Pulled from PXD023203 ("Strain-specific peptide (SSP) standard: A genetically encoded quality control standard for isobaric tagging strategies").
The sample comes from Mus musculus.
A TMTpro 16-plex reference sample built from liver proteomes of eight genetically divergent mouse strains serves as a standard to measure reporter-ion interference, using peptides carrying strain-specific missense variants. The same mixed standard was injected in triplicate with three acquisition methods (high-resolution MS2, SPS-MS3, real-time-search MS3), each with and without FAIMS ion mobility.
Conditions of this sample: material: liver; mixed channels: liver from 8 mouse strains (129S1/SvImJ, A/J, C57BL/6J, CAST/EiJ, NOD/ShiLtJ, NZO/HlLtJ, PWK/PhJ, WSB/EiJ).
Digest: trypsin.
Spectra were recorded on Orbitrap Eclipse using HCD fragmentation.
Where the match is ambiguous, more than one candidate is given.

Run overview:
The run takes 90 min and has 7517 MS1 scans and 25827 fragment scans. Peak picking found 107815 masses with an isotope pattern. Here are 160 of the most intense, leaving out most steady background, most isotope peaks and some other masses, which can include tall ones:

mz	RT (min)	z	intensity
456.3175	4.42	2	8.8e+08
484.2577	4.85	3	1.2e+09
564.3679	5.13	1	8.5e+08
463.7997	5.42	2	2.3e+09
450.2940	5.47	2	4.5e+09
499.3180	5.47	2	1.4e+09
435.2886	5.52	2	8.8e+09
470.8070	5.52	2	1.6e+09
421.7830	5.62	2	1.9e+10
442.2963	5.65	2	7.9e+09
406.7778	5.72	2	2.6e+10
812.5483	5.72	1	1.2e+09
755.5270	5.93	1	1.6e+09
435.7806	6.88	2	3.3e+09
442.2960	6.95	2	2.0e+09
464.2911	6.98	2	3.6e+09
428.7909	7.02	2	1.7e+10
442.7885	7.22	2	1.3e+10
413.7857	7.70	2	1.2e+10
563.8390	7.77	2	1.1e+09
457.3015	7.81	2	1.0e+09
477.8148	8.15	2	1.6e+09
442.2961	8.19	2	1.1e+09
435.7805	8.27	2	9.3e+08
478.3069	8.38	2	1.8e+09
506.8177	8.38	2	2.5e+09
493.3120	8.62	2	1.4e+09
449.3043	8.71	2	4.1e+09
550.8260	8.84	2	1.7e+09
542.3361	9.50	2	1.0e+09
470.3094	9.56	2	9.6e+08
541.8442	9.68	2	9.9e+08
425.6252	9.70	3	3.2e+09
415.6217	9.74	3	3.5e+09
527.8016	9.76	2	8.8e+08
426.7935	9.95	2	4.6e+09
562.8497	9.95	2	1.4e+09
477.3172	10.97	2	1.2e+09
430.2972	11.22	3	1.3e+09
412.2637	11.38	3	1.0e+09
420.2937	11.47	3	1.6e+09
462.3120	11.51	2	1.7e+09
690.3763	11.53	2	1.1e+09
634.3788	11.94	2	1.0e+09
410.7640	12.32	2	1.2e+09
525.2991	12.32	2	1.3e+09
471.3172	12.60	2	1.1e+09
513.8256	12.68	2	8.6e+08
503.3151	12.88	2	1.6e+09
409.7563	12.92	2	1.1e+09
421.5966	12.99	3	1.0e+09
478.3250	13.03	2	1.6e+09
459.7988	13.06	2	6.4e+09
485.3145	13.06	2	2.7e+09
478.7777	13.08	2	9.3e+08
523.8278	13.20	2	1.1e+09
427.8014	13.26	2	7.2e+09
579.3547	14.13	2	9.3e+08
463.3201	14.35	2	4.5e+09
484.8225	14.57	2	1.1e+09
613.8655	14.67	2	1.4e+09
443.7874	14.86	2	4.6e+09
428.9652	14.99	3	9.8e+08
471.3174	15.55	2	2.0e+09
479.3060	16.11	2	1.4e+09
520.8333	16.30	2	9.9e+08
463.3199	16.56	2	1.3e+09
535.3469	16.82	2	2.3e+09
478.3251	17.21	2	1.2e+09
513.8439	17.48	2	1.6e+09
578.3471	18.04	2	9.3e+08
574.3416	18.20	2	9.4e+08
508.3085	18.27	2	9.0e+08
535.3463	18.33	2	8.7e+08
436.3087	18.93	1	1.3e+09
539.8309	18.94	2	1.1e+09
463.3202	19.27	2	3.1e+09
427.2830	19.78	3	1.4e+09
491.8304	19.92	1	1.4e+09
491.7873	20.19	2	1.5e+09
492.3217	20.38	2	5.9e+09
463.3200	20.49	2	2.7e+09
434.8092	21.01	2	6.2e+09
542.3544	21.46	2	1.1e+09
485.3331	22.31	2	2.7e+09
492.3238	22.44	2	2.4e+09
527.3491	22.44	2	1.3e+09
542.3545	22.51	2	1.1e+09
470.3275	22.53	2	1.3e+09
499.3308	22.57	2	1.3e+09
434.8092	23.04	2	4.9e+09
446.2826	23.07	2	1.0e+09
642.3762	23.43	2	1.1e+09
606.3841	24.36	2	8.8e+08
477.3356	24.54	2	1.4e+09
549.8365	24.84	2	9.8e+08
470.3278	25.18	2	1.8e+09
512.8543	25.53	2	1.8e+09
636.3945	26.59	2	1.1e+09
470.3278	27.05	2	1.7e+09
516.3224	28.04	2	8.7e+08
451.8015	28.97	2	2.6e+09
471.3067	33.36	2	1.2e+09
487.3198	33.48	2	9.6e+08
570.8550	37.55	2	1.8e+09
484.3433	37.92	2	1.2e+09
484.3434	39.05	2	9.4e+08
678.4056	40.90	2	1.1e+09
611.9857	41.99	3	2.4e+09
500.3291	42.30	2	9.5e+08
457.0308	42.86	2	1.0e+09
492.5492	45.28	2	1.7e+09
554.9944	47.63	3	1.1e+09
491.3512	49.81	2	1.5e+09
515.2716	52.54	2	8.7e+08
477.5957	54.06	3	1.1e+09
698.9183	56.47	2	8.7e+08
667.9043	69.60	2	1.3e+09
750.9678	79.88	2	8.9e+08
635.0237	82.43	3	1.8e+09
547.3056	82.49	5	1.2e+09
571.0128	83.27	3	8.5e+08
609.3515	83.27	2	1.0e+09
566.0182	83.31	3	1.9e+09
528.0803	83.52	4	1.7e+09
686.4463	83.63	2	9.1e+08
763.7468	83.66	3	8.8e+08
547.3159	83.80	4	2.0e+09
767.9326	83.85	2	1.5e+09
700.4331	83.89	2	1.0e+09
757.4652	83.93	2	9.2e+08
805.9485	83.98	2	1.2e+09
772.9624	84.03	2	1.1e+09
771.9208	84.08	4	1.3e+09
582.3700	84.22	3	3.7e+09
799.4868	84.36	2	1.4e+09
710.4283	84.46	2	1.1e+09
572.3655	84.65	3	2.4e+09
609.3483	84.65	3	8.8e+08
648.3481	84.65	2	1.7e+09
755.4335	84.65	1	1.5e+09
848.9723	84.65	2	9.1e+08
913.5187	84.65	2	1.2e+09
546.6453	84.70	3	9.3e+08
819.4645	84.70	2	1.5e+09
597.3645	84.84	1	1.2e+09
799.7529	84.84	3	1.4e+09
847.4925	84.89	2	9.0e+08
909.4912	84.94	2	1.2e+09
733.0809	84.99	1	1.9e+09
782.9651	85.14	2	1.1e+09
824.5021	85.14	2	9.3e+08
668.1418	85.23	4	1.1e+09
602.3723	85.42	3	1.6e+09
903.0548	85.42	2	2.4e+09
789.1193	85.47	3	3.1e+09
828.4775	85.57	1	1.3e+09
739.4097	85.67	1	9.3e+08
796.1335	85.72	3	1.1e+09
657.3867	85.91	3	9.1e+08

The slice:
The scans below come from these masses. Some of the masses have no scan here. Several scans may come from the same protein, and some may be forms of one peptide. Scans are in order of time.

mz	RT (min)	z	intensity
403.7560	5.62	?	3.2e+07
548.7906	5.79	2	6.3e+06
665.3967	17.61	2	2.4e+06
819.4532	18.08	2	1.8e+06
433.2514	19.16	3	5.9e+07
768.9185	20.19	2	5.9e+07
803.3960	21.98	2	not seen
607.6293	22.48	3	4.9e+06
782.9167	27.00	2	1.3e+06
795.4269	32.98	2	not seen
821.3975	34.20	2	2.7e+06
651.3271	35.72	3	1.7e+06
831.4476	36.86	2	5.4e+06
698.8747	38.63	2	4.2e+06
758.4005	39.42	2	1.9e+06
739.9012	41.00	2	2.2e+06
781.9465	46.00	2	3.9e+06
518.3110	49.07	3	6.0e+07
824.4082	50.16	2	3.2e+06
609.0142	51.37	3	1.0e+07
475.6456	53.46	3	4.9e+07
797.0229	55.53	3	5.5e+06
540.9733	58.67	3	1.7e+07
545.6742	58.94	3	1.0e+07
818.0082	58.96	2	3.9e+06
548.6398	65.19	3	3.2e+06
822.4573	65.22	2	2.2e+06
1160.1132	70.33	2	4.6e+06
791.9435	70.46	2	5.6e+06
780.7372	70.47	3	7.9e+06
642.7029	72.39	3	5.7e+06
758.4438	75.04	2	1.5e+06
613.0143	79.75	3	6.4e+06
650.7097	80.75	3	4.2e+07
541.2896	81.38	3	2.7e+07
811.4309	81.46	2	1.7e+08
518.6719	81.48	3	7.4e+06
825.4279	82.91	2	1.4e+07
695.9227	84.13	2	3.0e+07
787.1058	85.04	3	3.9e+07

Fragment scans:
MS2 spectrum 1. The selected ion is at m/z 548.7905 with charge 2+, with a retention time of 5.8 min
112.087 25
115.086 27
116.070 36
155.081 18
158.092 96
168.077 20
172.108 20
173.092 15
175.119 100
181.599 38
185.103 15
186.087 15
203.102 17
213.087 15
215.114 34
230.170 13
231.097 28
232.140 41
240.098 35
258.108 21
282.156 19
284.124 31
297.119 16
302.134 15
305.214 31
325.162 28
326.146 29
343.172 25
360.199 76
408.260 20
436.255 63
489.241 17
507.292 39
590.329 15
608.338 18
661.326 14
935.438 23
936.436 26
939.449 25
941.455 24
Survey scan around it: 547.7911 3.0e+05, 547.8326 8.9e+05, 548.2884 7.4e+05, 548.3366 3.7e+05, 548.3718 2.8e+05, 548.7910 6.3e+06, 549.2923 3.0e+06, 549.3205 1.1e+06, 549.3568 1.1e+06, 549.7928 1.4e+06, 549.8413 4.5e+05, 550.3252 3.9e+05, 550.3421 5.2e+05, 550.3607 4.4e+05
Fragment annotation: y1+ (175.119), y2+ (232.140), y3+ (360.199), y4+ (489.241), y6+ (661.326), b1+ (436.255), b2+ (507.292), b3+ (608.338), y1-NH3+ (158.092), y2-NH3+ (215.114), y3-NH3+ (343.172), b3-H2O+ (590.329), a1+ (408.260), int AT-H2O (155.081), int AT (173.092), int QG (186.087), int TE-CO (203.102), int TE-H2O (213.087), int TE (231.097), int EQ-H2O (240.098), int EQ (258.108), int ATE-H2O (284.124), int ATE (302.134), immonium R-NH3 (112.087), tag ion (305.214)
Best candidate: [TMTpro]-MATEQGR [high, 99%]

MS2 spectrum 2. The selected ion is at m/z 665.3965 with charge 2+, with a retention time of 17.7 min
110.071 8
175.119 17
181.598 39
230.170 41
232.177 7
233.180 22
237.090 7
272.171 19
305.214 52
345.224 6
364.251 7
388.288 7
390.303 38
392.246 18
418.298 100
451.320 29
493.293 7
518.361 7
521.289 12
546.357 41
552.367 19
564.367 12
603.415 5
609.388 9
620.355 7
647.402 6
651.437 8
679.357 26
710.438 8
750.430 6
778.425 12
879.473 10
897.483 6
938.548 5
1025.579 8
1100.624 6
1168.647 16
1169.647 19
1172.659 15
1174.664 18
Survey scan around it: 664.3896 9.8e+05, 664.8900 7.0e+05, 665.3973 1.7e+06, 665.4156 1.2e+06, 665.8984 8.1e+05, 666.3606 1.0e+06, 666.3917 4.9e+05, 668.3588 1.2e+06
Fragment annotation: y1+ (451.320), y2+ (552.367), y3+ (651.437), y6+ (938.548), b1+ (392.246), b2+ (493.293), b4+ (679.357), b5+ (778.425), b6+ (879.473), a1+ (364.251), a5+ (750.430), tag ion (305.214)
Best candidate: [TMTpro]-STGEVTK[TMTpro] [low, 45%]; or [TMTpro]-SEVTGTK[TMTpro] [very low, 25%]; or something unlisted [very low, 30%]
More than one sequence is compatible with the scan.

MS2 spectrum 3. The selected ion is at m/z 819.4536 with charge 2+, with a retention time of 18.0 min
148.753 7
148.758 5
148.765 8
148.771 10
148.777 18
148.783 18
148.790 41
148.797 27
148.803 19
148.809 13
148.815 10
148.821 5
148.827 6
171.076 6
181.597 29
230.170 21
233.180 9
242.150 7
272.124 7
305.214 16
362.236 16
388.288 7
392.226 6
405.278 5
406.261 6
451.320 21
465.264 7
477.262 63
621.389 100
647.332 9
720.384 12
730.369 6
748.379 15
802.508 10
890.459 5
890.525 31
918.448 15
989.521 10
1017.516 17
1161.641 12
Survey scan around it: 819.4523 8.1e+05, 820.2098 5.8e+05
Fragment annotation: y1+ (451.320), y3+ (621.389), y6+ (890.525), y9+ (1161.641), b1+ (362.236), b2+ (477.262), b4+ (647.332), b5+ (748.379), b7+ (918.448), b8+ (1017.516), b5-H2O+ (730.369), a5+ (720.384), a7+ (890.459), a8+ (989.521), int P[Oxidation]G (171.076), int P[Oxidation]GT (272.124), tag ion (305.214)
Best candidate: [TMTpro]-GDP[Oxidation]GTP[Oxidation]GVP[Oxidation]GK[TMTpro] [medium, 75%]; or something unlisted [very low, 25%]

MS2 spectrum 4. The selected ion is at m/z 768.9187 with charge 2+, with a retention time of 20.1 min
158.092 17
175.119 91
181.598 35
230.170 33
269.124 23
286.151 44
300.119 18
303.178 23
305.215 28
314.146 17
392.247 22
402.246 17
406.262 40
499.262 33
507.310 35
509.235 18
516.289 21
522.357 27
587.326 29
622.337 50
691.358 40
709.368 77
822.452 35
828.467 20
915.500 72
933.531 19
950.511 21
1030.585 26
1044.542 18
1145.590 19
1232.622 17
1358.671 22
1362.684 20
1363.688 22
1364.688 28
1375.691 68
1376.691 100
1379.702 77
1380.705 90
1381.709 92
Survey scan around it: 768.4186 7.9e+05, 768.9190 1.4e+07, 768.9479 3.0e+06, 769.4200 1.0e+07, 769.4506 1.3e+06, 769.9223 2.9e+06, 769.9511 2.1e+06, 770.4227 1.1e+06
Fragment annotation: y1+ (175.119), y2+ (303.178), y3+ (402.246), y4+ (516.289), y5+ (587.326), y7+ (828.467), y8+ (915.500), y9+ (1044.542), y10+ (1145.590), b1+ (392.247), b3+ (622.337), b4+ (709.368), b5+ (822.452), b6+ (950.511), y1-NH3+ (158.092), y2-NH3+ (286.151), y4-NH3+ (499.262), b4-H2O+ (691.358), int QAN (314.146), tag ion (305.215)
Best candidate: [TMTpro]-STESLQANVQR [high, 99%]

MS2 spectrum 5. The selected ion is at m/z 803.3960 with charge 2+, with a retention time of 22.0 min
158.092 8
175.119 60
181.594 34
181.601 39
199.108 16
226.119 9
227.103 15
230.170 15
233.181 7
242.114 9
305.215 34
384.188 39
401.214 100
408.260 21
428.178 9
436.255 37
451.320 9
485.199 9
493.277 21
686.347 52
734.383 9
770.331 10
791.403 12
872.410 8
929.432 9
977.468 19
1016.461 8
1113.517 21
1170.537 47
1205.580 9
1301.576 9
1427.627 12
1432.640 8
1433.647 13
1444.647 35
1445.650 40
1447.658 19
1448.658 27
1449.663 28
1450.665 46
Fragment annotation: y1+ (175.119), y3+ (401.214), y6+ (686.347), y8+ (872.410), y9+ (929.432), y10+ (1016.461), y11+ (1113.517), y12+ (1170.537), b1+ (436.255), b2+ (493.277), b5+ (734.383), b6+ (791.403), b8+ (977.468), b10+ (1205.580), y1-NH3+ (158.092), y3-NH3+ (384.188), a1+ (408.260), int EP-CO (199.108), int EP (227.103), int GPS (242.114), int PSGGE (428.178), int PSGGEG (485.199), tag ion (305.215)
Best candidate: [TMTpro]-MGPSGGEGVEPER [high, 99%]

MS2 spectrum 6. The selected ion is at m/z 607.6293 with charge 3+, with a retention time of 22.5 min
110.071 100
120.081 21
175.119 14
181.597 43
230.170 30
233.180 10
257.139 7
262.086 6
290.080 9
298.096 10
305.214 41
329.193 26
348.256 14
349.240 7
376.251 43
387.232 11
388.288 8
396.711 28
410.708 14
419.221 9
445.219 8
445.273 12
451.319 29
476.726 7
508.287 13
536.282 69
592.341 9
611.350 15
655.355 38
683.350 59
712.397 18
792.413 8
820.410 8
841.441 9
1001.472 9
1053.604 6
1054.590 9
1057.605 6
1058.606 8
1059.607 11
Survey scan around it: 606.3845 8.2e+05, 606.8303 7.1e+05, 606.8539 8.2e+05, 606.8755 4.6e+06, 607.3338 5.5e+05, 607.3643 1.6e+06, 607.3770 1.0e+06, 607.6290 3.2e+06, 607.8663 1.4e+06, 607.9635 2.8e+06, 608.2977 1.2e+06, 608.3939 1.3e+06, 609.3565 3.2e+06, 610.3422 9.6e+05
Fragment annotation: y1+ (451.319), y2+ (611.350), y3+ (712.397), y4+ (841.441), y5+ (1001.472), b1+ (376.251), b2+ (536.282), b3+ (683.350), b4+ (820.410), b4++ (410.708), a1+ (348.256), a2+ (508.287), a3+ (655.355), a4+ (792.413), int TC[Carbamidomethyl] (262.086), int C[Carbamidomethyl]E (290.080), int HC[Carbamidomethyl] (298.096), immonium H (110.071), immonium F (120.081), tag ion (305.214)
Best candidate: [TMTpro]-AC[Carbamidomethyl]FHC[Carbamidomethyl]ETC[Carbamidomethyl]K[TMTpro] [high, 99%]

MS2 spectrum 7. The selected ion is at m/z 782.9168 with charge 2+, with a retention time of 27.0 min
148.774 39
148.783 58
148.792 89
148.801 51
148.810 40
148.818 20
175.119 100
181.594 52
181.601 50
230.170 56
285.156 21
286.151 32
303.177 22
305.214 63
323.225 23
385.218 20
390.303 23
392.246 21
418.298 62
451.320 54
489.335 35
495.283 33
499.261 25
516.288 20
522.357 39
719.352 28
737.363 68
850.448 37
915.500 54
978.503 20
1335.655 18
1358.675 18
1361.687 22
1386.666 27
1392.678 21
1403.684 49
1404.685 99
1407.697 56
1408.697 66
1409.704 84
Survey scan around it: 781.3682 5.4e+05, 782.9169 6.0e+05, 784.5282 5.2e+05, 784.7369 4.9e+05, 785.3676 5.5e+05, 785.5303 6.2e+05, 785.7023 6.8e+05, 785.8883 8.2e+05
Compared with scan 4, the neutral mass is about 28.00 Da heavier. Recurring here: scan 4's b1+, y1+, y2+, y4+ and y8+. Moved by the same mass: scan 4's b4+ to 737.363, b5+ to 850.448, b6+ to 978.503.
Fragment annotation: y1+ (175.119), y2+ (303.177), y4+ (516.288), y8+ (915.500), b1+ (392.246), b4+ (737.363), b5+ (850.448), b6+ (978.503), y2-NH3+ (286.151), y3-NH3+ (385.218), y4-NH3+ (499.261), b4-H2O+ (719.352), int ANV (285.156), tag ion (305.214)
Best candidate: [TMTpro]-ST[Formyl]ESLQANVQR [fairly high, 85%]; or something unlisted [very low, 15%]

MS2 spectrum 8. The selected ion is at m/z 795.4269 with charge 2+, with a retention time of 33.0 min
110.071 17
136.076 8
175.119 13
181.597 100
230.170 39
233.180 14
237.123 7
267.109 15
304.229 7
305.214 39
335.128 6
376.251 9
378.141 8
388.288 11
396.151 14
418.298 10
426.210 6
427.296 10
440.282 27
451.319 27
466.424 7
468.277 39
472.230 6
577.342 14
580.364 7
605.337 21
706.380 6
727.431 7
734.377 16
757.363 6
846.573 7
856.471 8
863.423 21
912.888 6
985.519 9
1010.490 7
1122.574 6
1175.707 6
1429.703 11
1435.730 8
Fragment annotation: y1+ (451.319), y2+ (580.364), y3+ (727.431), y4+ (856.471), y5+ (985.519), y6+ (1122.574), b1+ (468.277), b2+ (605.337), b3+ (734.377), b4+ (863.423), b5+ (1010.490), a1+ (440.282), a2+ (577.342), a3+ (706.380), int HEE-H2O (378.141), int HEE (396.151), immonium H (110.071), immonium Y (136.076), tag ion (305.214)
Best candidate: [TMTpro]-YHEEFEK[TMTpro] [high, 99%]

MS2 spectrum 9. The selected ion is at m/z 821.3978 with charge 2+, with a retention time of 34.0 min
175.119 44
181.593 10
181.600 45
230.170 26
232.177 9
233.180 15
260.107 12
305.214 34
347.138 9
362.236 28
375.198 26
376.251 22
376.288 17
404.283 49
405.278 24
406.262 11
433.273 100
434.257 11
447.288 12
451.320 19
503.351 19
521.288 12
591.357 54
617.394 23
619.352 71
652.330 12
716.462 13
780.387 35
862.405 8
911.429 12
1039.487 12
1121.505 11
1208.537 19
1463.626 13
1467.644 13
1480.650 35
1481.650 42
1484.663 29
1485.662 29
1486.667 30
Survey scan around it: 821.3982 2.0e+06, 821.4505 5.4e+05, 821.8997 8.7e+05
Fragment annotation: y1+ (175.119), y3+ (375.198), y7+ (862.405), y9+ (1121.505), y10+ (1208.537), b1+ (434.257), b2+ (521.288), b3+ (652.330), b4+ (780.387), b5+ (911.429), b6+ (1039.487), a1+ (406.262), int SMQ (347.138), tag ion (305.214)
Best candidate: [TMTpro]-ESMQMQVEAER [high, 99%]

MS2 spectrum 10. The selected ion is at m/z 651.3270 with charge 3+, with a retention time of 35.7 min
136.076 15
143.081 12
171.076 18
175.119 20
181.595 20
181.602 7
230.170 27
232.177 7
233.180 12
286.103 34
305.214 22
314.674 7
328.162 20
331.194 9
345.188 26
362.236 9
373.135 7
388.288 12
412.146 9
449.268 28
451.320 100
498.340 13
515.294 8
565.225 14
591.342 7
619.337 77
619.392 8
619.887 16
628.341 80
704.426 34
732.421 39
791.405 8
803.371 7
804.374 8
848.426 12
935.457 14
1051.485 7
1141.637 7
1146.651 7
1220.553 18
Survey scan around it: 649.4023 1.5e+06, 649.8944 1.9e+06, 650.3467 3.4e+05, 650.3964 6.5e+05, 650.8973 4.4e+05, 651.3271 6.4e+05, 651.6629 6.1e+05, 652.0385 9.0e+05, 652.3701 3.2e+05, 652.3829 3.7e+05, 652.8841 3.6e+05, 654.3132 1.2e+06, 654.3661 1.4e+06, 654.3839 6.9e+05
Fragment annotation: y1+ (175.119), y3+ (345.188), y5+ (515.294), y6+ (628.341), y6++ (314.674), y7+ (791.405), y8+ (848.426), y9+ (935.457), y12+ (1220.553), b1+ (362.236), b2+ (449.268), b4+ (619.337), b5+ (732.421), y3-NH3+ (328.162), a4+ (591.342), a5+ (704.426), int P[Oxidation]G-CO (143.081), int P[Oxidation]G (171.076), int P[Oxidation]GD (286.103), int P[Oxidation]GDS (373.135), immonium Y (136.076), tag ion (305.214)
Best candidate: [TMTpro]-GSP[Oxidation]GIP[Oxidation]GDSGYP[Oxidation]GLP[Oxidation]GR [medium, 75%]; or something unlisted [very low, 25%]

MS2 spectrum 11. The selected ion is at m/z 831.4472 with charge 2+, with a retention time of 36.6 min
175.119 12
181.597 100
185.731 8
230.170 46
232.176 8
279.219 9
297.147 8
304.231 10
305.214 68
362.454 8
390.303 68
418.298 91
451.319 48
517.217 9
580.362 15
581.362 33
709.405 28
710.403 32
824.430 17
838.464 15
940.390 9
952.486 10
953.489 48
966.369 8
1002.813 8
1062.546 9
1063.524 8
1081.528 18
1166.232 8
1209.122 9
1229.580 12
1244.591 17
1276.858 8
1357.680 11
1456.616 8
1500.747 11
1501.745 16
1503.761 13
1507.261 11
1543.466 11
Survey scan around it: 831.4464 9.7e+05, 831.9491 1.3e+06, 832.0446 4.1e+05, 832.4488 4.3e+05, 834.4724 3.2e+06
Fragment annotation: y1+ (451.319), y2+ (580.362), y3+ (709.405), y4+ (824.430), y5+ (952.486), y6+ (1081.528), y7+ (1244.591), b1+ (418.298), b2+ (581.362), b3+ (710.403), b4+ (838.464), b5+ (953.489), y6-H2O+ (1063.524), a1+ (390.303), tag ion (305.214)
Best candidate: [TMTpro]-IYEQDEEK[TMTpro] [high, 99%]

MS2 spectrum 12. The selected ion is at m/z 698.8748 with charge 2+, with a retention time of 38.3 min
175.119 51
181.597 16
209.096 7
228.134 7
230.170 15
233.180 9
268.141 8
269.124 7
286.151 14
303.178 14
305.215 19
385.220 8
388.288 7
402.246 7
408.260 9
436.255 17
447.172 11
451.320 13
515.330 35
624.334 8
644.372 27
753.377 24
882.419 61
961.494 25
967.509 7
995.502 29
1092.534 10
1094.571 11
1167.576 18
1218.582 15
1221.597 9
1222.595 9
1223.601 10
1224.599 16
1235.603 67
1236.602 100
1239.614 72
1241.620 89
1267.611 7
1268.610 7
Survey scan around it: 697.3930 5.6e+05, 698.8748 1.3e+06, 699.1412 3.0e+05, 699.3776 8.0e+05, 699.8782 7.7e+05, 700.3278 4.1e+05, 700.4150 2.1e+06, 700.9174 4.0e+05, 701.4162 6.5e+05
Fragment annotation: y1+ (175.119), y2+ (303.178), y3+ (402.246), y4+ (515.330), y5+ (644.372), y8+ (961.494), b1+ (436.255), b3+ (624.334), b4+ (753.377), b5+ (882.419), b6+ (995.502), b7+ (1094.571), y2-NH3+ (286.151), y3-NH3+ (385.220), a1+ (408.260), a6+ (967.509), int STEE (447.172), tag ion (305.215)
Best candidate: [TMTpro]-MSTEEIVQR [high, 99%]

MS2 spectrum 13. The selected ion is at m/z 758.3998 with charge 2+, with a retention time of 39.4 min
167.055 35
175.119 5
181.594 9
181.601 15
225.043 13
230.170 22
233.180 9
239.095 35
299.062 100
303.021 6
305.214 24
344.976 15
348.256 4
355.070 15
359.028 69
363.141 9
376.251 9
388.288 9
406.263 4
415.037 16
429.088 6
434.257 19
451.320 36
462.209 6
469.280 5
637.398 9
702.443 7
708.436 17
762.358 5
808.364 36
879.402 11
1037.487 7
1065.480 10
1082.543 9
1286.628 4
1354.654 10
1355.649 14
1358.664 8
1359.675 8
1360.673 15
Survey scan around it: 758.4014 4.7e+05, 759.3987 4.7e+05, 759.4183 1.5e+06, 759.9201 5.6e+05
Fragment annotation: nothing assigned
Best candidate: unidentified

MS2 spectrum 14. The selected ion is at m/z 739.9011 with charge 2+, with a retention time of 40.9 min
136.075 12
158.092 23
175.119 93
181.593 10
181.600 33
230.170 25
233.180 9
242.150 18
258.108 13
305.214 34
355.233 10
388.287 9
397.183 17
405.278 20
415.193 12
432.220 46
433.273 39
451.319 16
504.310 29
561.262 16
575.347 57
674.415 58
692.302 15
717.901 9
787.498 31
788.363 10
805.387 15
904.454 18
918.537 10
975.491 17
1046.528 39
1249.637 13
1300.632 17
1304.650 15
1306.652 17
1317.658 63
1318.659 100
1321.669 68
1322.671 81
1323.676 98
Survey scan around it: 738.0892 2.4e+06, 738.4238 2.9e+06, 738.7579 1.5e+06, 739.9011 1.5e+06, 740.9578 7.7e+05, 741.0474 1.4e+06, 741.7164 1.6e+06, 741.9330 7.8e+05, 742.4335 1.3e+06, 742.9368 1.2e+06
Fragment annotation: y1+ (175.119), y3+ (432.220), y4+ (561.262), y5+ (692.302), y6+ (805.387), y7+ (904.454), y8+ (975.491), y9+ (1046.528), b1+ (433.273), b2+ (504.310), b3+ (575.347), b4+ (674.415), b5+ (787.498), b6+ (918.537), y1-NH3+ (158.092), y3-NH3+ (415.193), y6-NH3+ (788.363), a1+ (405.278), int AAV (242.150), int EQ (258.108), int AAVL (355.233), tag ion (305.214)
Best candidate: [TMTpro]-QAAVLMEQER [high, 99%]

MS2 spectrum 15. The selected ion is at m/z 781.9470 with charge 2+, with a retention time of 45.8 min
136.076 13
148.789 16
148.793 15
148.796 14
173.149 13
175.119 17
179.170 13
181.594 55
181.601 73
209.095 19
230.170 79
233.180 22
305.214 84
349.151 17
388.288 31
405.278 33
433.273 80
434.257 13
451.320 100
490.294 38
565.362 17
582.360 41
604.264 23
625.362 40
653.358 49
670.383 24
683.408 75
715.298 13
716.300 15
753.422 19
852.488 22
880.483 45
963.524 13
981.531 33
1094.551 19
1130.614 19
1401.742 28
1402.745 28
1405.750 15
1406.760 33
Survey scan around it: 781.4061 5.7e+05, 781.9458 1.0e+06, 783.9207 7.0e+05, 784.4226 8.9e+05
Fragment annotation: y1+ (451.320), y2+ (582.360), y3+ (683.408), y7+ (1130.614), b1+ (433.273), b2+ (490.294), b3+ (653.358), b5+ (880.483), b6+ (981.531), b6-H2O+ (963.524), a1+ (405.278), a3+ (625.362), a5+ (852.488), int GYQ (349.151), immonium Y (136.076), tag ion (305.214)
Best candidate: [TMTpro]-QGYQVTMK[TMTpro] [high, 99%]

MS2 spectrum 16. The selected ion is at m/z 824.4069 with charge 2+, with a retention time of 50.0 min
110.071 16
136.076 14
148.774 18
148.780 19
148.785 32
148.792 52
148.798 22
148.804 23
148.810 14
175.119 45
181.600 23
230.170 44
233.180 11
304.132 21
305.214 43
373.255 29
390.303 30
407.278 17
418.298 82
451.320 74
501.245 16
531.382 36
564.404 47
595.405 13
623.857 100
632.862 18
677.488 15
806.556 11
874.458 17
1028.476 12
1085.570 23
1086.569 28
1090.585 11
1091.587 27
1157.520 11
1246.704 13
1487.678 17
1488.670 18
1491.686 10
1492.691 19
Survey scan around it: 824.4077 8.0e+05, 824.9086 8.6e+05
Fragment annotation: y1+ (175.119), y3+ (501.245), y9+ (1028.476), y10+ (1157.520), immonium Y (136.076), tag ion (305.214)
Best candidate: [TMTpro]-WEQAGAAEYYR [fairly high, 90%]

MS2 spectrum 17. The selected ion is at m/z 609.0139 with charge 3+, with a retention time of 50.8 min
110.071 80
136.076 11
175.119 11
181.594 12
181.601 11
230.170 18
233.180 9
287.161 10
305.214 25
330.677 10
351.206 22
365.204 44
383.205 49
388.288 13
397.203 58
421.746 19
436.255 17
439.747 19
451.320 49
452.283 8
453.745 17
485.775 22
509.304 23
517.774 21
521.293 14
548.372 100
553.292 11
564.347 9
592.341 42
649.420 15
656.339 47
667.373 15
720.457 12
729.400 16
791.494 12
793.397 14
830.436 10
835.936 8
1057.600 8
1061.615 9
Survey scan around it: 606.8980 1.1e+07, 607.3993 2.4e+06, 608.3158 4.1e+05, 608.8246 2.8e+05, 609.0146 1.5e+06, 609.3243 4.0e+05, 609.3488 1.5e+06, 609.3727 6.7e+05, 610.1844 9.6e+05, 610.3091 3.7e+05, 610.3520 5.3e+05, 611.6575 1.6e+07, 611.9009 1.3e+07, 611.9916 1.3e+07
Fragment annotation: y1+ (451.320), y2+ (548.372), y3+ (649.420), y4+ (720.457), y5+ (791.494), b1+ (452.283), b2+ (509.304), b3+ (656.339), b4+ (793.397), b4++ (397.203), b5++ (453.745), b6++ (517.774), b7++ (553.292), b3-CH4SO+ (592.341), b4-CH4SO+ (729.400), immonium H (110.071), tag ion (305.214)
Best candidate: [TMTpro]-FGM[Oxidation]HLQAATPK[TMTpro] [high, 99%]

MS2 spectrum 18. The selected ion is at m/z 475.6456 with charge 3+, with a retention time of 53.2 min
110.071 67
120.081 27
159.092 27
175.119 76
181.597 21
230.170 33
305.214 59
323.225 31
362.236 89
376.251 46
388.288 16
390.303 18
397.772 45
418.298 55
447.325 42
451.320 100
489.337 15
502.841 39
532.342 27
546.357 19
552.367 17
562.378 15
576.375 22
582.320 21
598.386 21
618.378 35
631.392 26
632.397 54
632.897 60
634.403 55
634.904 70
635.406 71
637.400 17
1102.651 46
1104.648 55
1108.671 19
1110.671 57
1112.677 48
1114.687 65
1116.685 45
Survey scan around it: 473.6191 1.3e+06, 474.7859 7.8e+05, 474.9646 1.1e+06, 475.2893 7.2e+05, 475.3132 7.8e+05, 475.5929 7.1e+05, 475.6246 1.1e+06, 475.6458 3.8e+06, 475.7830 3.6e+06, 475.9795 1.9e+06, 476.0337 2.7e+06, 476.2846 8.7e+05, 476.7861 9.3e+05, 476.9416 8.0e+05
Fragment annotation: y1+ (175.119), y5+ (631.392), b1+ (362.236), b2++ (397.772), b4++ (502.841), b5++ (576.375), immonium F (120.081), tag ion (305.214)
Best candidate: [TMTpro]-GK[TMTpro]PLFVR [medium, 80%]; or something unlisted [very low, 20%]

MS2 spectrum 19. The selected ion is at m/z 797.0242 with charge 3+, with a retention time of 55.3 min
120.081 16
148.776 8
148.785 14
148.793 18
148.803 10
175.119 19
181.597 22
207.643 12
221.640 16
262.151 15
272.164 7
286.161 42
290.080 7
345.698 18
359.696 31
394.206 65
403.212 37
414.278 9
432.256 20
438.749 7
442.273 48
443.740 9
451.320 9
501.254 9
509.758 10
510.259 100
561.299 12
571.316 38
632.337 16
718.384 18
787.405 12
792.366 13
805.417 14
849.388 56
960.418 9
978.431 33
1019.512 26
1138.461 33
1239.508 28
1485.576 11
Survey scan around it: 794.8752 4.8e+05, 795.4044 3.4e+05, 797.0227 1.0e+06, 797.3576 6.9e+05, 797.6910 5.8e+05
Fragment annotation: y1+ (175.119), y2+ (262.151), y4+ (432.256), y5+ (561.299), y6+ (632.337), y7+ (792.366), y8+ (849.388), y9+ (978.431), y10+ (1138.461), y11+ (1239.508), y13+ (1485.576), b1+ (442.273), b1++ (221.640), b2+ (571.316), b2++ (286.161), b3+ (718.384), b3++ (359.696), b4+ (805.417), b4++ (403.212), b6+ (1019.512), b6++ (510.259), y9-H2O+ (960.418), b4-H2O+ (787.405), b4-H2O++ (394.206), b5-H2O++ (443.740), b6-H2O++ (501.254), a1+ (414.278), int C[Carbamidomethyl]E (290.080), immonium F (120.081)
Best candidate: [TMTpro]-HEFSVDMTC[Carbamidomethyl]EGC[Carbamidomethyl]AEAVSR [high, 99%]

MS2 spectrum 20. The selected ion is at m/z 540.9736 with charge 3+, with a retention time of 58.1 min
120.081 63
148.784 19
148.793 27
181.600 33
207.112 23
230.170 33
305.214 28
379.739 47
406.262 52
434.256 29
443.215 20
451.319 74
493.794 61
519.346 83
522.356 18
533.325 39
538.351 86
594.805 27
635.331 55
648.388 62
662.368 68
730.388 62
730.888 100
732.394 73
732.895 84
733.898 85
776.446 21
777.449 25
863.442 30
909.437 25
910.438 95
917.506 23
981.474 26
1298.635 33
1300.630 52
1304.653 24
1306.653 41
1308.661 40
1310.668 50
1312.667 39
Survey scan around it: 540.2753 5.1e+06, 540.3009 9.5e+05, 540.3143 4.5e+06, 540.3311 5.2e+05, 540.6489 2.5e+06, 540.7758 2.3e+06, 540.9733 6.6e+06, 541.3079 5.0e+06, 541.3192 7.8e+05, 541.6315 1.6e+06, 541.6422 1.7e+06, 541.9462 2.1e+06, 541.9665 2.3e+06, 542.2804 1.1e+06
Fragment annotation: nothing assigned
Best candidate: not identified

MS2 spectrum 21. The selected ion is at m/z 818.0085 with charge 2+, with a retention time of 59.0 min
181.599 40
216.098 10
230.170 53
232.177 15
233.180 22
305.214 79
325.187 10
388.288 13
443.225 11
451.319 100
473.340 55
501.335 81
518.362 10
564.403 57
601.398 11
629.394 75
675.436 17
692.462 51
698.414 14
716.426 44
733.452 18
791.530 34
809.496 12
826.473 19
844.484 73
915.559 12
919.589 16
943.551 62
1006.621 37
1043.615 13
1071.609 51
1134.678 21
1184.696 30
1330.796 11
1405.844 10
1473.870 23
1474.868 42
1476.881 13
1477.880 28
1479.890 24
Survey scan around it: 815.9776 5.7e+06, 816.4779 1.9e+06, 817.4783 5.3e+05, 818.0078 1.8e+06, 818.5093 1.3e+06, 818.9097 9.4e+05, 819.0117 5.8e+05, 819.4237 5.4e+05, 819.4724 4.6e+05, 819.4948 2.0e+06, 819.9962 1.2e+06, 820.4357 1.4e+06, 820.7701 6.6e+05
Fragment annotation: y1+ (451.319), y2+ (564.403), y3+ (692.462), y4+ (791.530), y5+ (919.589), y6+ (1006.621), y7+ (1134.678), b2+ (501.335), b3+ (629.394), b4+ (716.426), b5+ (844.484), b6+ (943.551), b7+ (1071.609), b8+ (1184.696), y3-NH3+ (675.436), b4-H2O+ (698.414), b5-H2O+ (826.473), a2+ (473.340), a3+ (601.398), a6+ (915.559), a7+ (1043.615), prec-NH3++ (809.496), int QS (216.098), int VQSQ (443.225), tag ion (305.214)
Best candidate: [TMTpro]-PVQSQVQLK[TMTpro] [high, 99%]

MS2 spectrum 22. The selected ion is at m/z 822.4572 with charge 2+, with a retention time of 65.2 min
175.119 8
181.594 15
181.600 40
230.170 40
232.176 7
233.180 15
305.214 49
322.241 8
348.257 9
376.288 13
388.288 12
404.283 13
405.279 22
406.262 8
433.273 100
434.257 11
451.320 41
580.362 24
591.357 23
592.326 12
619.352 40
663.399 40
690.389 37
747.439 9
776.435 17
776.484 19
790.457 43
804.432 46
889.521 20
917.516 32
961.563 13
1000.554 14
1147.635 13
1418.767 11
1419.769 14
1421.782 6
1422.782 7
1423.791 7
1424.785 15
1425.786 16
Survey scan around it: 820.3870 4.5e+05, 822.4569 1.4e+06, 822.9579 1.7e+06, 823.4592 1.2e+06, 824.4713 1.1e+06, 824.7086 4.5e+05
Fragment annotation: y1+ (451.320), y2+ (580.362), b1+ (433.273), b2+ (619.352), b3+ (690.389), b4+ (804.432), b5+ (917.516), y3-CH4SO+ (663.399), y4-CH4SO+ (776.484), y6-CH4SO+ (961.563), y7-CH4SO+ (1147.635), b6-CH4SO+ (1000.554), a1+ (405.279), a2+ (591.357), a4+ (776.435), a5+ (889.521), prec-CH4SO++ (790.457), tag ion (305.214)
Best candidate: [TMTpro]-QWANLM[Oxidation]EK[TMTpro] [high, 99%]

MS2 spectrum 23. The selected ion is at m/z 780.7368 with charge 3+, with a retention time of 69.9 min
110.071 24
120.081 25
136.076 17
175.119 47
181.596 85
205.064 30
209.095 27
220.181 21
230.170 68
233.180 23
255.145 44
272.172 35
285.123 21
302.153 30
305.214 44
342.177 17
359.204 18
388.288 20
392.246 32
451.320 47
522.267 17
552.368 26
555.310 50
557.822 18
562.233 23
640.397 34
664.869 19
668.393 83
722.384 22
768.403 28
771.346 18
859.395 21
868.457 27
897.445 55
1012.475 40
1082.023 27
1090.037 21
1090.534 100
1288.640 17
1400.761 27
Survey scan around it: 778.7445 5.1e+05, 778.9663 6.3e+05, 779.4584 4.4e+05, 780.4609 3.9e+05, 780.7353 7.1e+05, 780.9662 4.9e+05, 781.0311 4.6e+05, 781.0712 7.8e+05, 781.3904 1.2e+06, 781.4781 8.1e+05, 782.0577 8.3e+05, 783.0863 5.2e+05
Fragment annotation: y1+ (175.119), y2+ (272.172), y3+ (359.204), y4+ (522.267), y6+ (768.403), y7+ (897.445), y8+ (1012.475), b4++ (557.822), b6++ (664.869), b7++ (722.384), y2-NH3+ (255.145), y3-NH3+ (342.177), immonium F (120.081), immonium Y (136.076), tag ion (305.214)
Best candidate: [TMTpro]-K[TMTpro]PEEVDDEVFYSPR, carrying a sodium ion in place of a proton (+21.982 Da) at an undetermined site [fairly high, 90%]

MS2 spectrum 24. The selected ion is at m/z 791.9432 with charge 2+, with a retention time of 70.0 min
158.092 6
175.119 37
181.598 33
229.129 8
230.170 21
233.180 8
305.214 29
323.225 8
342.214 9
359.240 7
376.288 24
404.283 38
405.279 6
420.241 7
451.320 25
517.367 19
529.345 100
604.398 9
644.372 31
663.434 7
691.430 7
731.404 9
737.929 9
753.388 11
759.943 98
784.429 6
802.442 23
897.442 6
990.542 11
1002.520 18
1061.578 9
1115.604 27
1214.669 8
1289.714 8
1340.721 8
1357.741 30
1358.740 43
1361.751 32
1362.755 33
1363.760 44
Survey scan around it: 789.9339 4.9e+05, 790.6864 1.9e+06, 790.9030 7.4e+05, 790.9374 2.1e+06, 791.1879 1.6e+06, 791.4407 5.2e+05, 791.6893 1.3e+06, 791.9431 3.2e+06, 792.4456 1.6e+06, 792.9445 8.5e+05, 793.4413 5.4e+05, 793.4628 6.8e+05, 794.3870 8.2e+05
Fragment annotation: y1+ (175.119), y3+ (359.240), y5+ (529.345), y6+ (644.372), b1+ (404.283), b2+ (517.367), b3+ (604.398), b4+ (691.430), y1-NH3+ (158.092), y2-NH3+ (229.129), y3-NH3+ (342.214), y10-CH4SO+ (1002.520), y11-CH4SO+ (1115.604), b7-CH4SO+ (990.542), b8-CH4SO+ (1061.578), a1+ (376.288), a4+ (663.434), prec-CH4SO++ (759.943), tag ion (305.214)
Best candidate: [TMTpro]-VLSSM[Oxidation]TDAVLAR [high, 99%]

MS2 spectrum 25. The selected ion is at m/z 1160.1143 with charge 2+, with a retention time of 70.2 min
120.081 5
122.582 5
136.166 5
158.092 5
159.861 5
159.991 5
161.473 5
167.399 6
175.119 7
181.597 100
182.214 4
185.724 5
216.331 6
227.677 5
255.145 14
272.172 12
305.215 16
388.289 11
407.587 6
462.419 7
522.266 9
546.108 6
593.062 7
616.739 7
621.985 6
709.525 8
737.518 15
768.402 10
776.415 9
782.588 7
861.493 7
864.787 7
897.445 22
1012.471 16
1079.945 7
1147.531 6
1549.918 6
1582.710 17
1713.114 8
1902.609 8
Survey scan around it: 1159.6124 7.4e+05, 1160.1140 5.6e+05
Fragment annotation: y1+ (175.119), y2+ (272.172), y4+ (522.266), y6+ (768.402), y7+ (897.445), y8+ (1012.471), b1+ (737.518), y1-NH3+ (158.092), y2-NH3+ (255.145), a1+ (709.525), immonium F (120.081), tag ion (305.215)
Best candidate: [TMTpro]-K[TMTpro]PEEVDDEVFYSPR as its M+1 isotope [high, 99%]

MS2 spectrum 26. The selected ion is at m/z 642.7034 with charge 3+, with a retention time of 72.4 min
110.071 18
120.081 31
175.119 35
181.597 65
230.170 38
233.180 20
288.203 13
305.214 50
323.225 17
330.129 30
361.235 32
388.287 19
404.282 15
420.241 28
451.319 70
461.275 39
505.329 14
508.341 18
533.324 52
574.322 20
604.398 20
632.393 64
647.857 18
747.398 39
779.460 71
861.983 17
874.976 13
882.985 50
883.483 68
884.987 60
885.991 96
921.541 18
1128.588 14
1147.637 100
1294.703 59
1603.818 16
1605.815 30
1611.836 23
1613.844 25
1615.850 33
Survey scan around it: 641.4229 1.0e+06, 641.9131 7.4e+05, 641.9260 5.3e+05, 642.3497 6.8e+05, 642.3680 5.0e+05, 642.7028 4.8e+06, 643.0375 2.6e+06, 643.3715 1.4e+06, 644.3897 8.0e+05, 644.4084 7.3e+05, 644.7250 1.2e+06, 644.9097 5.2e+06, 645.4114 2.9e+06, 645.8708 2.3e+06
Fragment annotation: y1+ (451.319), y3++ (361.235), y5+ (921.541), y5++ (461.275), y7+ (1147.637), y7++ (574.322), y8+ (1294.703), y8++ (647.857), b1+ (420.241), b2+ (533.324), b3+ (632.393), b4+ (779.460), a2+ (505.329), a3+ (604.398), int EAE (330.129), immonium F (120.081), tag ion (305.214)
Best candidate: [TMTpro]-S[Formyl]LVFPEAENRK[TMTpro] [fairly high, 90%]

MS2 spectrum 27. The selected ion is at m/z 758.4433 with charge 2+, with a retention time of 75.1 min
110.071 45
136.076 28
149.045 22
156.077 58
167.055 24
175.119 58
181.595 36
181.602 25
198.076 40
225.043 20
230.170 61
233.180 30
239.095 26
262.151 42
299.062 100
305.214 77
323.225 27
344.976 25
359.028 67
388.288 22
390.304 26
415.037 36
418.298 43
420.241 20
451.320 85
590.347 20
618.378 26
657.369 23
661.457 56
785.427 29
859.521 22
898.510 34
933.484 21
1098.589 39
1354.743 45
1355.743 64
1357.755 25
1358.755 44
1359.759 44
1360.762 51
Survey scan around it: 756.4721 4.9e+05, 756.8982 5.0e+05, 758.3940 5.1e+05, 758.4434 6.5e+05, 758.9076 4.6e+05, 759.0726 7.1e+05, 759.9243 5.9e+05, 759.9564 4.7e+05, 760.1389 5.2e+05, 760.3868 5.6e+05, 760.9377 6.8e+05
Fragment annotation: y1+ (175.119), y2+ (262.151), y6+ (657.369), y8+ (785.427), y9+ (898.510), y11+ (1098.589), b1+ (418.298), b3+ (618.378), b6+ (859.521), a1+ (390.304), tag ion (305.214)
Best candidate: [TMTpro]-LAEIGAPIQGSR [high, 99%]

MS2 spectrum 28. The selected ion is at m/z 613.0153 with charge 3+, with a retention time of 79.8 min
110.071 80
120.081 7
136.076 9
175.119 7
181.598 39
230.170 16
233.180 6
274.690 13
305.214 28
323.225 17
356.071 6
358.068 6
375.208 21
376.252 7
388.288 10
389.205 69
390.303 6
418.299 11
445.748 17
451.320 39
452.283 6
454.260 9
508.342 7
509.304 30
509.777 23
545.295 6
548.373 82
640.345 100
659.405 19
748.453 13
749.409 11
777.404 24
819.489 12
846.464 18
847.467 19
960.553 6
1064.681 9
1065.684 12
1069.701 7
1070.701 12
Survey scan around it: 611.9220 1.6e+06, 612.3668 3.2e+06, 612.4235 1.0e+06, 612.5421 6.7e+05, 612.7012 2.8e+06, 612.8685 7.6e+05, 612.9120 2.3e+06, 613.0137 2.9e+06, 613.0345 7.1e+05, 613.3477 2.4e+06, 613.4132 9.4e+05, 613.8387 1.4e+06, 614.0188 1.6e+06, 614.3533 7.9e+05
Relative to scan 17, the neutral mass is about 12.00 Da heavier. Shared peaks include scan 17's b1+, b2+, y1+ and y2+.
Fragment annotation: y1+ (451.320), y2+ (548.373), y2++ (274.690), y4+ (748.453), y5+ (819.489), b1+ (452.283), b2+ (509.304), b3+ (640.345), b4+ (777.404), b4++ (389.205), b5++ (445.748), b6++ (509.777), b7++ (545.295), y3-H2O+ (659.405), a4+ (749.409), immonium H (110.071), immonium F (120.081), tag ion (305.214)
Best candidate: [TMTpro]-FGMHLQAAT[Formyl]PK[TMTpro] [fairly high, 90%]

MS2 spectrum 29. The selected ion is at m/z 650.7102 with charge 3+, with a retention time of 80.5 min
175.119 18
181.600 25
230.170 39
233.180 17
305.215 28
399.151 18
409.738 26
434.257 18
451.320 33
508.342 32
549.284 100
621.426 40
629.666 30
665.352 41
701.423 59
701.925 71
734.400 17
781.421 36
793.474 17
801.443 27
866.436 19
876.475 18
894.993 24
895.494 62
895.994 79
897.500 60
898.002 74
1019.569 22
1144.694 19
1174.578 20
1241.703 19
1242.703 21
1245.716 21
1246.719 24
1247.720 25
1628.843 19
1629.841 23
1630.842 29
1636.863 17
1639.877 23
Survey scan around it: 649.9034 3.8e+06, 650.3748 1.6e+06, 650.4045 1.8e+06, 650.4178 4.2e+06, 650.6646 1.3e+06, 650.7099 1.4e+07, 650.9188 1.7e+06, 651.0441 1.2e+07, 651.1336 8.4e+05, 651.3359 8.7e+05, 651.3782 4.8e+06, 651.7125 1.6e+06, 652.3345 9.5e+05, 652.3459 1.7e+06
Fragment annotation: y1+ (451.320), y2+ (508.342), y3+ (621.426), y5+ (793.474), y7+ (1019.569), y10++ (701.423), b1+ (434.257), b2+ (549.284), b4++ (409.738), b9++ (665.352), b4-NH3+ (801.443), int PEGD (399.151), tag ion (305.215), y10++ 13C (701.925)
Best candidate: [TMTpro]-EDLRLPEGDLGK[TMTpro] [high, 99%]

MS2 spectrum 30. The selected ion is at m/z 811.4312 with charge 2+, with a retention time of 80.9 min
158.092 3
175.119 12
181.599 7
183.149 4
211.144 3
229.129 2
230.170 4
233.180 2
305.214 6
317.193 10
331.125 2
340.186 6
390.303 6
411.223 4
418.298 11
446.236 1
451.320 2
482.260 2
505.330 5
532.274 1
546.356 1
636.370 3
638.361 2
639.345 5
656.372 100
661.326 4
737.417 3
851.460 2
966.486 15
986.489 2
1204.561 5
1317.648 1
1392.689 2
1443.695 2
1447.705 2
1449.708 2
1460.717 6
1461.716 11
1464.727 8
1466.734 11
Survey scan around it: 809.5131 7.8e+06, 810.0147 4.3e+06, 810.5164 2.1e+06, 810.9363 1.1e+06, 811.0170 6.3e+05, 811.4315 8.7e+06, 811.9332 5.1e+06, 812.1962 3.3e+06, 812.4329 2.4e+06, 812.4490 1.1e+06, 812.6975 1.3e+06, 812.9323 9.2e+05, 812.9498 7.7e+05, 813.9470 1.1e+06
Fragment annotation: y1+ (175.119), y3+ (317.193), y4+ (446.236), y6+ (656.372), y9+ (986.489), y11+ (1204.561), b1+ (418.298), b2+ (505.330), b3+ (636.370), b4+ (737.417), b5+ (851.460), b6+ (966.486), y1-NH3+ (158.092), y2-NH3+ (229.129), y6-H2O+ (638.361), y6-NH3+ (639.345), a1+ (390.303), int PL-CO (183.149), int PL (211.144), int TND (331.125), int PLE (340.186), int PLEA (411.223), int PLEAA (482.260), tag ion (305.214)
Best candidate: [TMTpro]-LSMTNDPLEAAR [high, 99%]

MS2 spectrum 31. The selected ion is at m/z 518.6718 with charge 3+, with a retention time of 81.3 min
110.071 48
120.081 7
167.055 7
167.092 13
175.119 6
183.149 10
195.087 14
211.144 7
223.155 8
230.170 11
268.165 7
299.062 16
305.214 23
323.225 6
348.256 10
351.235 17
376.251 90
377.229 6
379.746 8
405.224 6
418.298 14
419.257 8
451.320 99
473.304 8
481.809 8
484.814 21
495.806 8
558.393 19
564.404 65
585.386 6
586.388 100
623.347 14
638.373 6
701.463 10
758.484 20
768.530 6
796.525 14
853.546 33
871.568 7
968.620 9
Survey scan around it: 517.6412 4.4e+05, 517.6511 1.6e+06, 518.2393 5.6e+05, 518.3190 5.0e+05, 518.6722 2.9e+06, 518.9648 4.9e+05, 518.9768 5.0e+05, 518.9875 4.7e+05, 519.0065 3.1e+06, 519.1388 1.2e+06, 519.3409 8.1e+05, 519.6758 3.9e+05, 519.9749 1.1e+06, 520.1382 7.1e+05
Fragment annotation: y1+ (451.320), y2+ (564.404), y3+ (701.463), y3++ (351.235), y4+ (758.484), y4++ (379.746), y5+ (871.568), y6+ (968.620), y6++ (484.814), b1+ (376.251), b2+ (473.304), b3+ (586.388), b5+ (796.525), b6+ (853.546), b7++ (495.806), a1+ (348.256), a3+ (558.393), a5+ (768.530), int GH-CO (167.092), int PL-CO (183.149), int GH (195.087), int PL (211.144), int PLG (268.165), int PLGH (405.224), immonium H (110.071), tag ion (305.214)
Best candidate: [TMTpro]-APLPLGHIK[TMTpro] [high, 99%]

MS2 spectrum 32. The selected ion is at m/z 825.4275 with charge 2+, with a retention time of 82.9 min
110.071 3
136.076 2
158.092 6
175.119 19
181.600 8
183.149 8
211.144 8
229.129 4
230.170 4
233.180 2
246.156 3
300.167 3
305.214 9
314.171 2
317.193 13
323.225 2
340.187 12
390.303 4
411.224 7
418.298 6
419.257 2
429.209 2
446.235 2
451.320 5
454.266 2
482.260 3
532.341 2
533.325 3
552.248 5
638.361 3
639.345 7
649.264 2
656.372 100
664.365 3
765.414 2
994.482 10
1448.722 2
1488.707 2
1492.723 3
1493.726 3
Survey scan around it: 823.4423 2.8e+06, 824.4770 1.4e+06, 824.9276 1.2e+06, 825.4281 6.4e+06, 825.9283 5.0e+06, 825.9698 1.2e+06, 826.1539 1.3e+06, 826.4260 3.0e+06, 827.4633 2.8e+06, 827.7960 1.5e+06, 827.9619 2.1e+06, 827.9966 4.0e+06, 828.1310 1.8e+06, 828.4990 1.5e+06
Compared with scan 30, the neutral mass is about 27.99 Da heavier. Recurring here: scan 30's b1+, y1+, y3+, y4+ and y6+. Moved by the same mass: scan 30's b2+ to 533.325, b3+ to 664.365, b4+ to 765.414, b6+ to 994.482.
Fragment annotation: y1+ (175.119), y2+ (246.156), y3+ (317.193), y4+ (446.235), y6+ (656.372), b1+ (418.298), b2+ (533.325), b3+ (664.365), b4+ (765.414), b6+ (994.482), y1-NH3+ (158.092), y2-NH3+ (229.129), y3-NH3+ (300.167), y4-NH3+ (429.209), y6-H2O+ (638.361), y6-NH3+ (639.345), a1+ (390.303), int PL-CO (183.149), int PL (211.144), int LEA (314.171), int PLE (340.187), int PLEA (411.224), int PLEAA (482.260), tag ion (305.214)
Best candidate: [TMTpro]-LS[Formyl]MTNDPLEAAR [fairly high, 90%]

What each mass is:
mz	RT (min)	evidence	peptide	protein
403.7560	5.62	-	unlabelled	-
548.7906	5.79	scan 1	[TMTpro]-MATEQGR	Lta4h
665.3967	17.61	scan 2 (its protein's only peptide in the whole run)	[TMTpro]-STGEVTK[TMTpro] (only a guess)	Hbs1l, if the peptide is right (rests on one peptide)
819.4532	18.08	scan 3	[TMTpro]-GDP[Oxidation]GTP[Oxidation]GVP[Oxidation]GK[TMTpro] (uncertain)	Col4a1, if the peptide is right
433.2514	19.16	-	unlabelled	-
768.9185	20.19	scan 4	[TMTpro]-STESLQANVQR	Rpl13
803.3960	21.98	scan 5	[TMTpro]-MGPSGGEGVEPER	Lasp1
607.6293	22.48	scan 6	[TMTpro]-AC[Carbamidomethyl]FHC[Carbamidomethyl]ETC[Carbamidomethyl]K[TMTpro]	Lasp1
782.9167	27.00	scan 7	[TMTpro]-ST[Formyl]ESLQANVQR	Rpl13
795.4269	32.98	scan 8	[TMTpro]-YHEEFEK[TMTpro]	Lasp1
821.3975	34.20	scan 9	[TMTpro]-ESMQMQVEAER	Stoml2
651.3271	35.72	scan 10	[TMTpro]-GSP[Oxidation]GIP[Oxidation]GDSGYP[Oxidation]GLP[Oxidation]GR (uncertain)	Col4a1, if the peptide is right
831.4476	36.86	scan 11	[TMTpro]-IYEQDEEK[TMTpro]	Glod4
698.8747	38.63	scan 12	[TMTpro]-MSTEEIVQR	Psmc3
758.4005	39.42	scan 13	unlabelled	-
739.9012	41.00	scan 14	[TMTpro]-QAAVLMEQER	Sf3b2
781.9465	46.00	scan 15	[TMTpro]-QGYQVTMK[TMTpro]	Otc
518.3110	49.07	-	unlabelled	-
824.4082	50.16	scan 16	[TMTpro]-WEQAGAAEYYR	H2-L (or a close relative)
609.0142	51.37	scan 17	[TMTpro]-FGM[Oxidation]HLQAATPK[TMTpro]	Otc
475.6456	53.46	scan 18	[TMTpro]-GK[TMTpro]PLFVR (uncertain)	Uqcrfs1, if the peptide is right
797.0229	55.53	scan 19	[TMTpro]-HEFSVDMTC[Carbamidomethyl]EGC[Carbamidomethyl]AEAVSR	Atox1
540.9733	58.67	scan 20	unlabelled	-
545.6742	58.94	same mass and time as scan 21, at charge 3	[TMTpro]-PVQSQVQLK[TMTpro]	Otc
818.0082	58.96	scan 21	[TMTpro]-PVQSQVQLK[TMTpro]	Otc
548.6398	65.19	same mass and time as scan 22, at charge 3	[TMTpro]-QWANLM[Oxidation]EK[TMTpro]	Apoe
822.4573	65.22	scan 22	[TMTpro]-QWANLM[Oxidation]EK[TMTpro]	Apoe
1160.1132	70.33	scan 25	[TMTpro]-K[TMTpro]PEEVDDEVFYSPR as its M+1 isotope	Otc
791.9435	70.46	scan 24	[TMTpro]-VLSSM[Oxidation]TDAVLAR	Otc
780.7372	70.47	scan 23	[TMTpro]-K[TMTpro]PEEVDDEVFYSPR with a sodium ion in place of a proton (+21.982 Da) (unlocalised)	Otc
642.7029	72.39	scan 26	[TMTpro]-S[Formyl]LVFPEAENRK[TMTpro]	Otc
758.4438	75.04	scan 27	[TMTpro]-LAEIGAPIQGSR	Sf3b2
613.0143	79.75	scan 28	[TMTpro]-FGMHLQAAT[Formyl]PK[TMTpro]	Otc
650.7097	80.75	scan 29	[TMTpro]-EDLRLPEGDLGK[TMTpro]	Eif5a
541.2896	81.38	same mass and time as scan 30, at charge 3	[TMTpro]-LSMTNDPLEAAR	Otc
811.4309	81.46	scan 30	[TMTpro]-LSMTNDPLEAAR	Otc
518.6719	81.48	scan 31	[TMTpro]-APLPLGHIK[TMTpro]	Lta4h
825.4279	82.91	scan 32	[TMTpro]-LS[Formyl]MTNDPLEAAR	Otc
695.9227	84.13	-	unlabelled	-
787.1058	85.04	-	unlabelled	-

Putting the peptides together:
- Scans 1 and 31: 2 peptides of Leukotriene A-4 hydrolase (Lta4h, P24527). These scans cover residues 511-519 and 558-564 of its 611 residues.
- Scans 5, 6 and 8: 3 peptides of LIM and SH3 domain protein 1 (Lasp1, Q61792). These scans cover residues 28-36, 122-128 and 131-143 of its 263 residues.
- Scans 14 and 27: 2 peptides of Splicing factor 3B subunit 2 (Sf3b2, Q3UJB0). These scans cover residues 36-47 and 166-175 of its 878 residues.
- Scans 15, 17, 21, 23, 24, 25, 26, 28, 30 and 32: 7 peptides of Ornithine transcarbamylase, mitochondrial (Otc, P11725). These scans cover residues 30-38, 130-141, 211-221, 244-255, 282-289 and 307-331 of its 354 residues.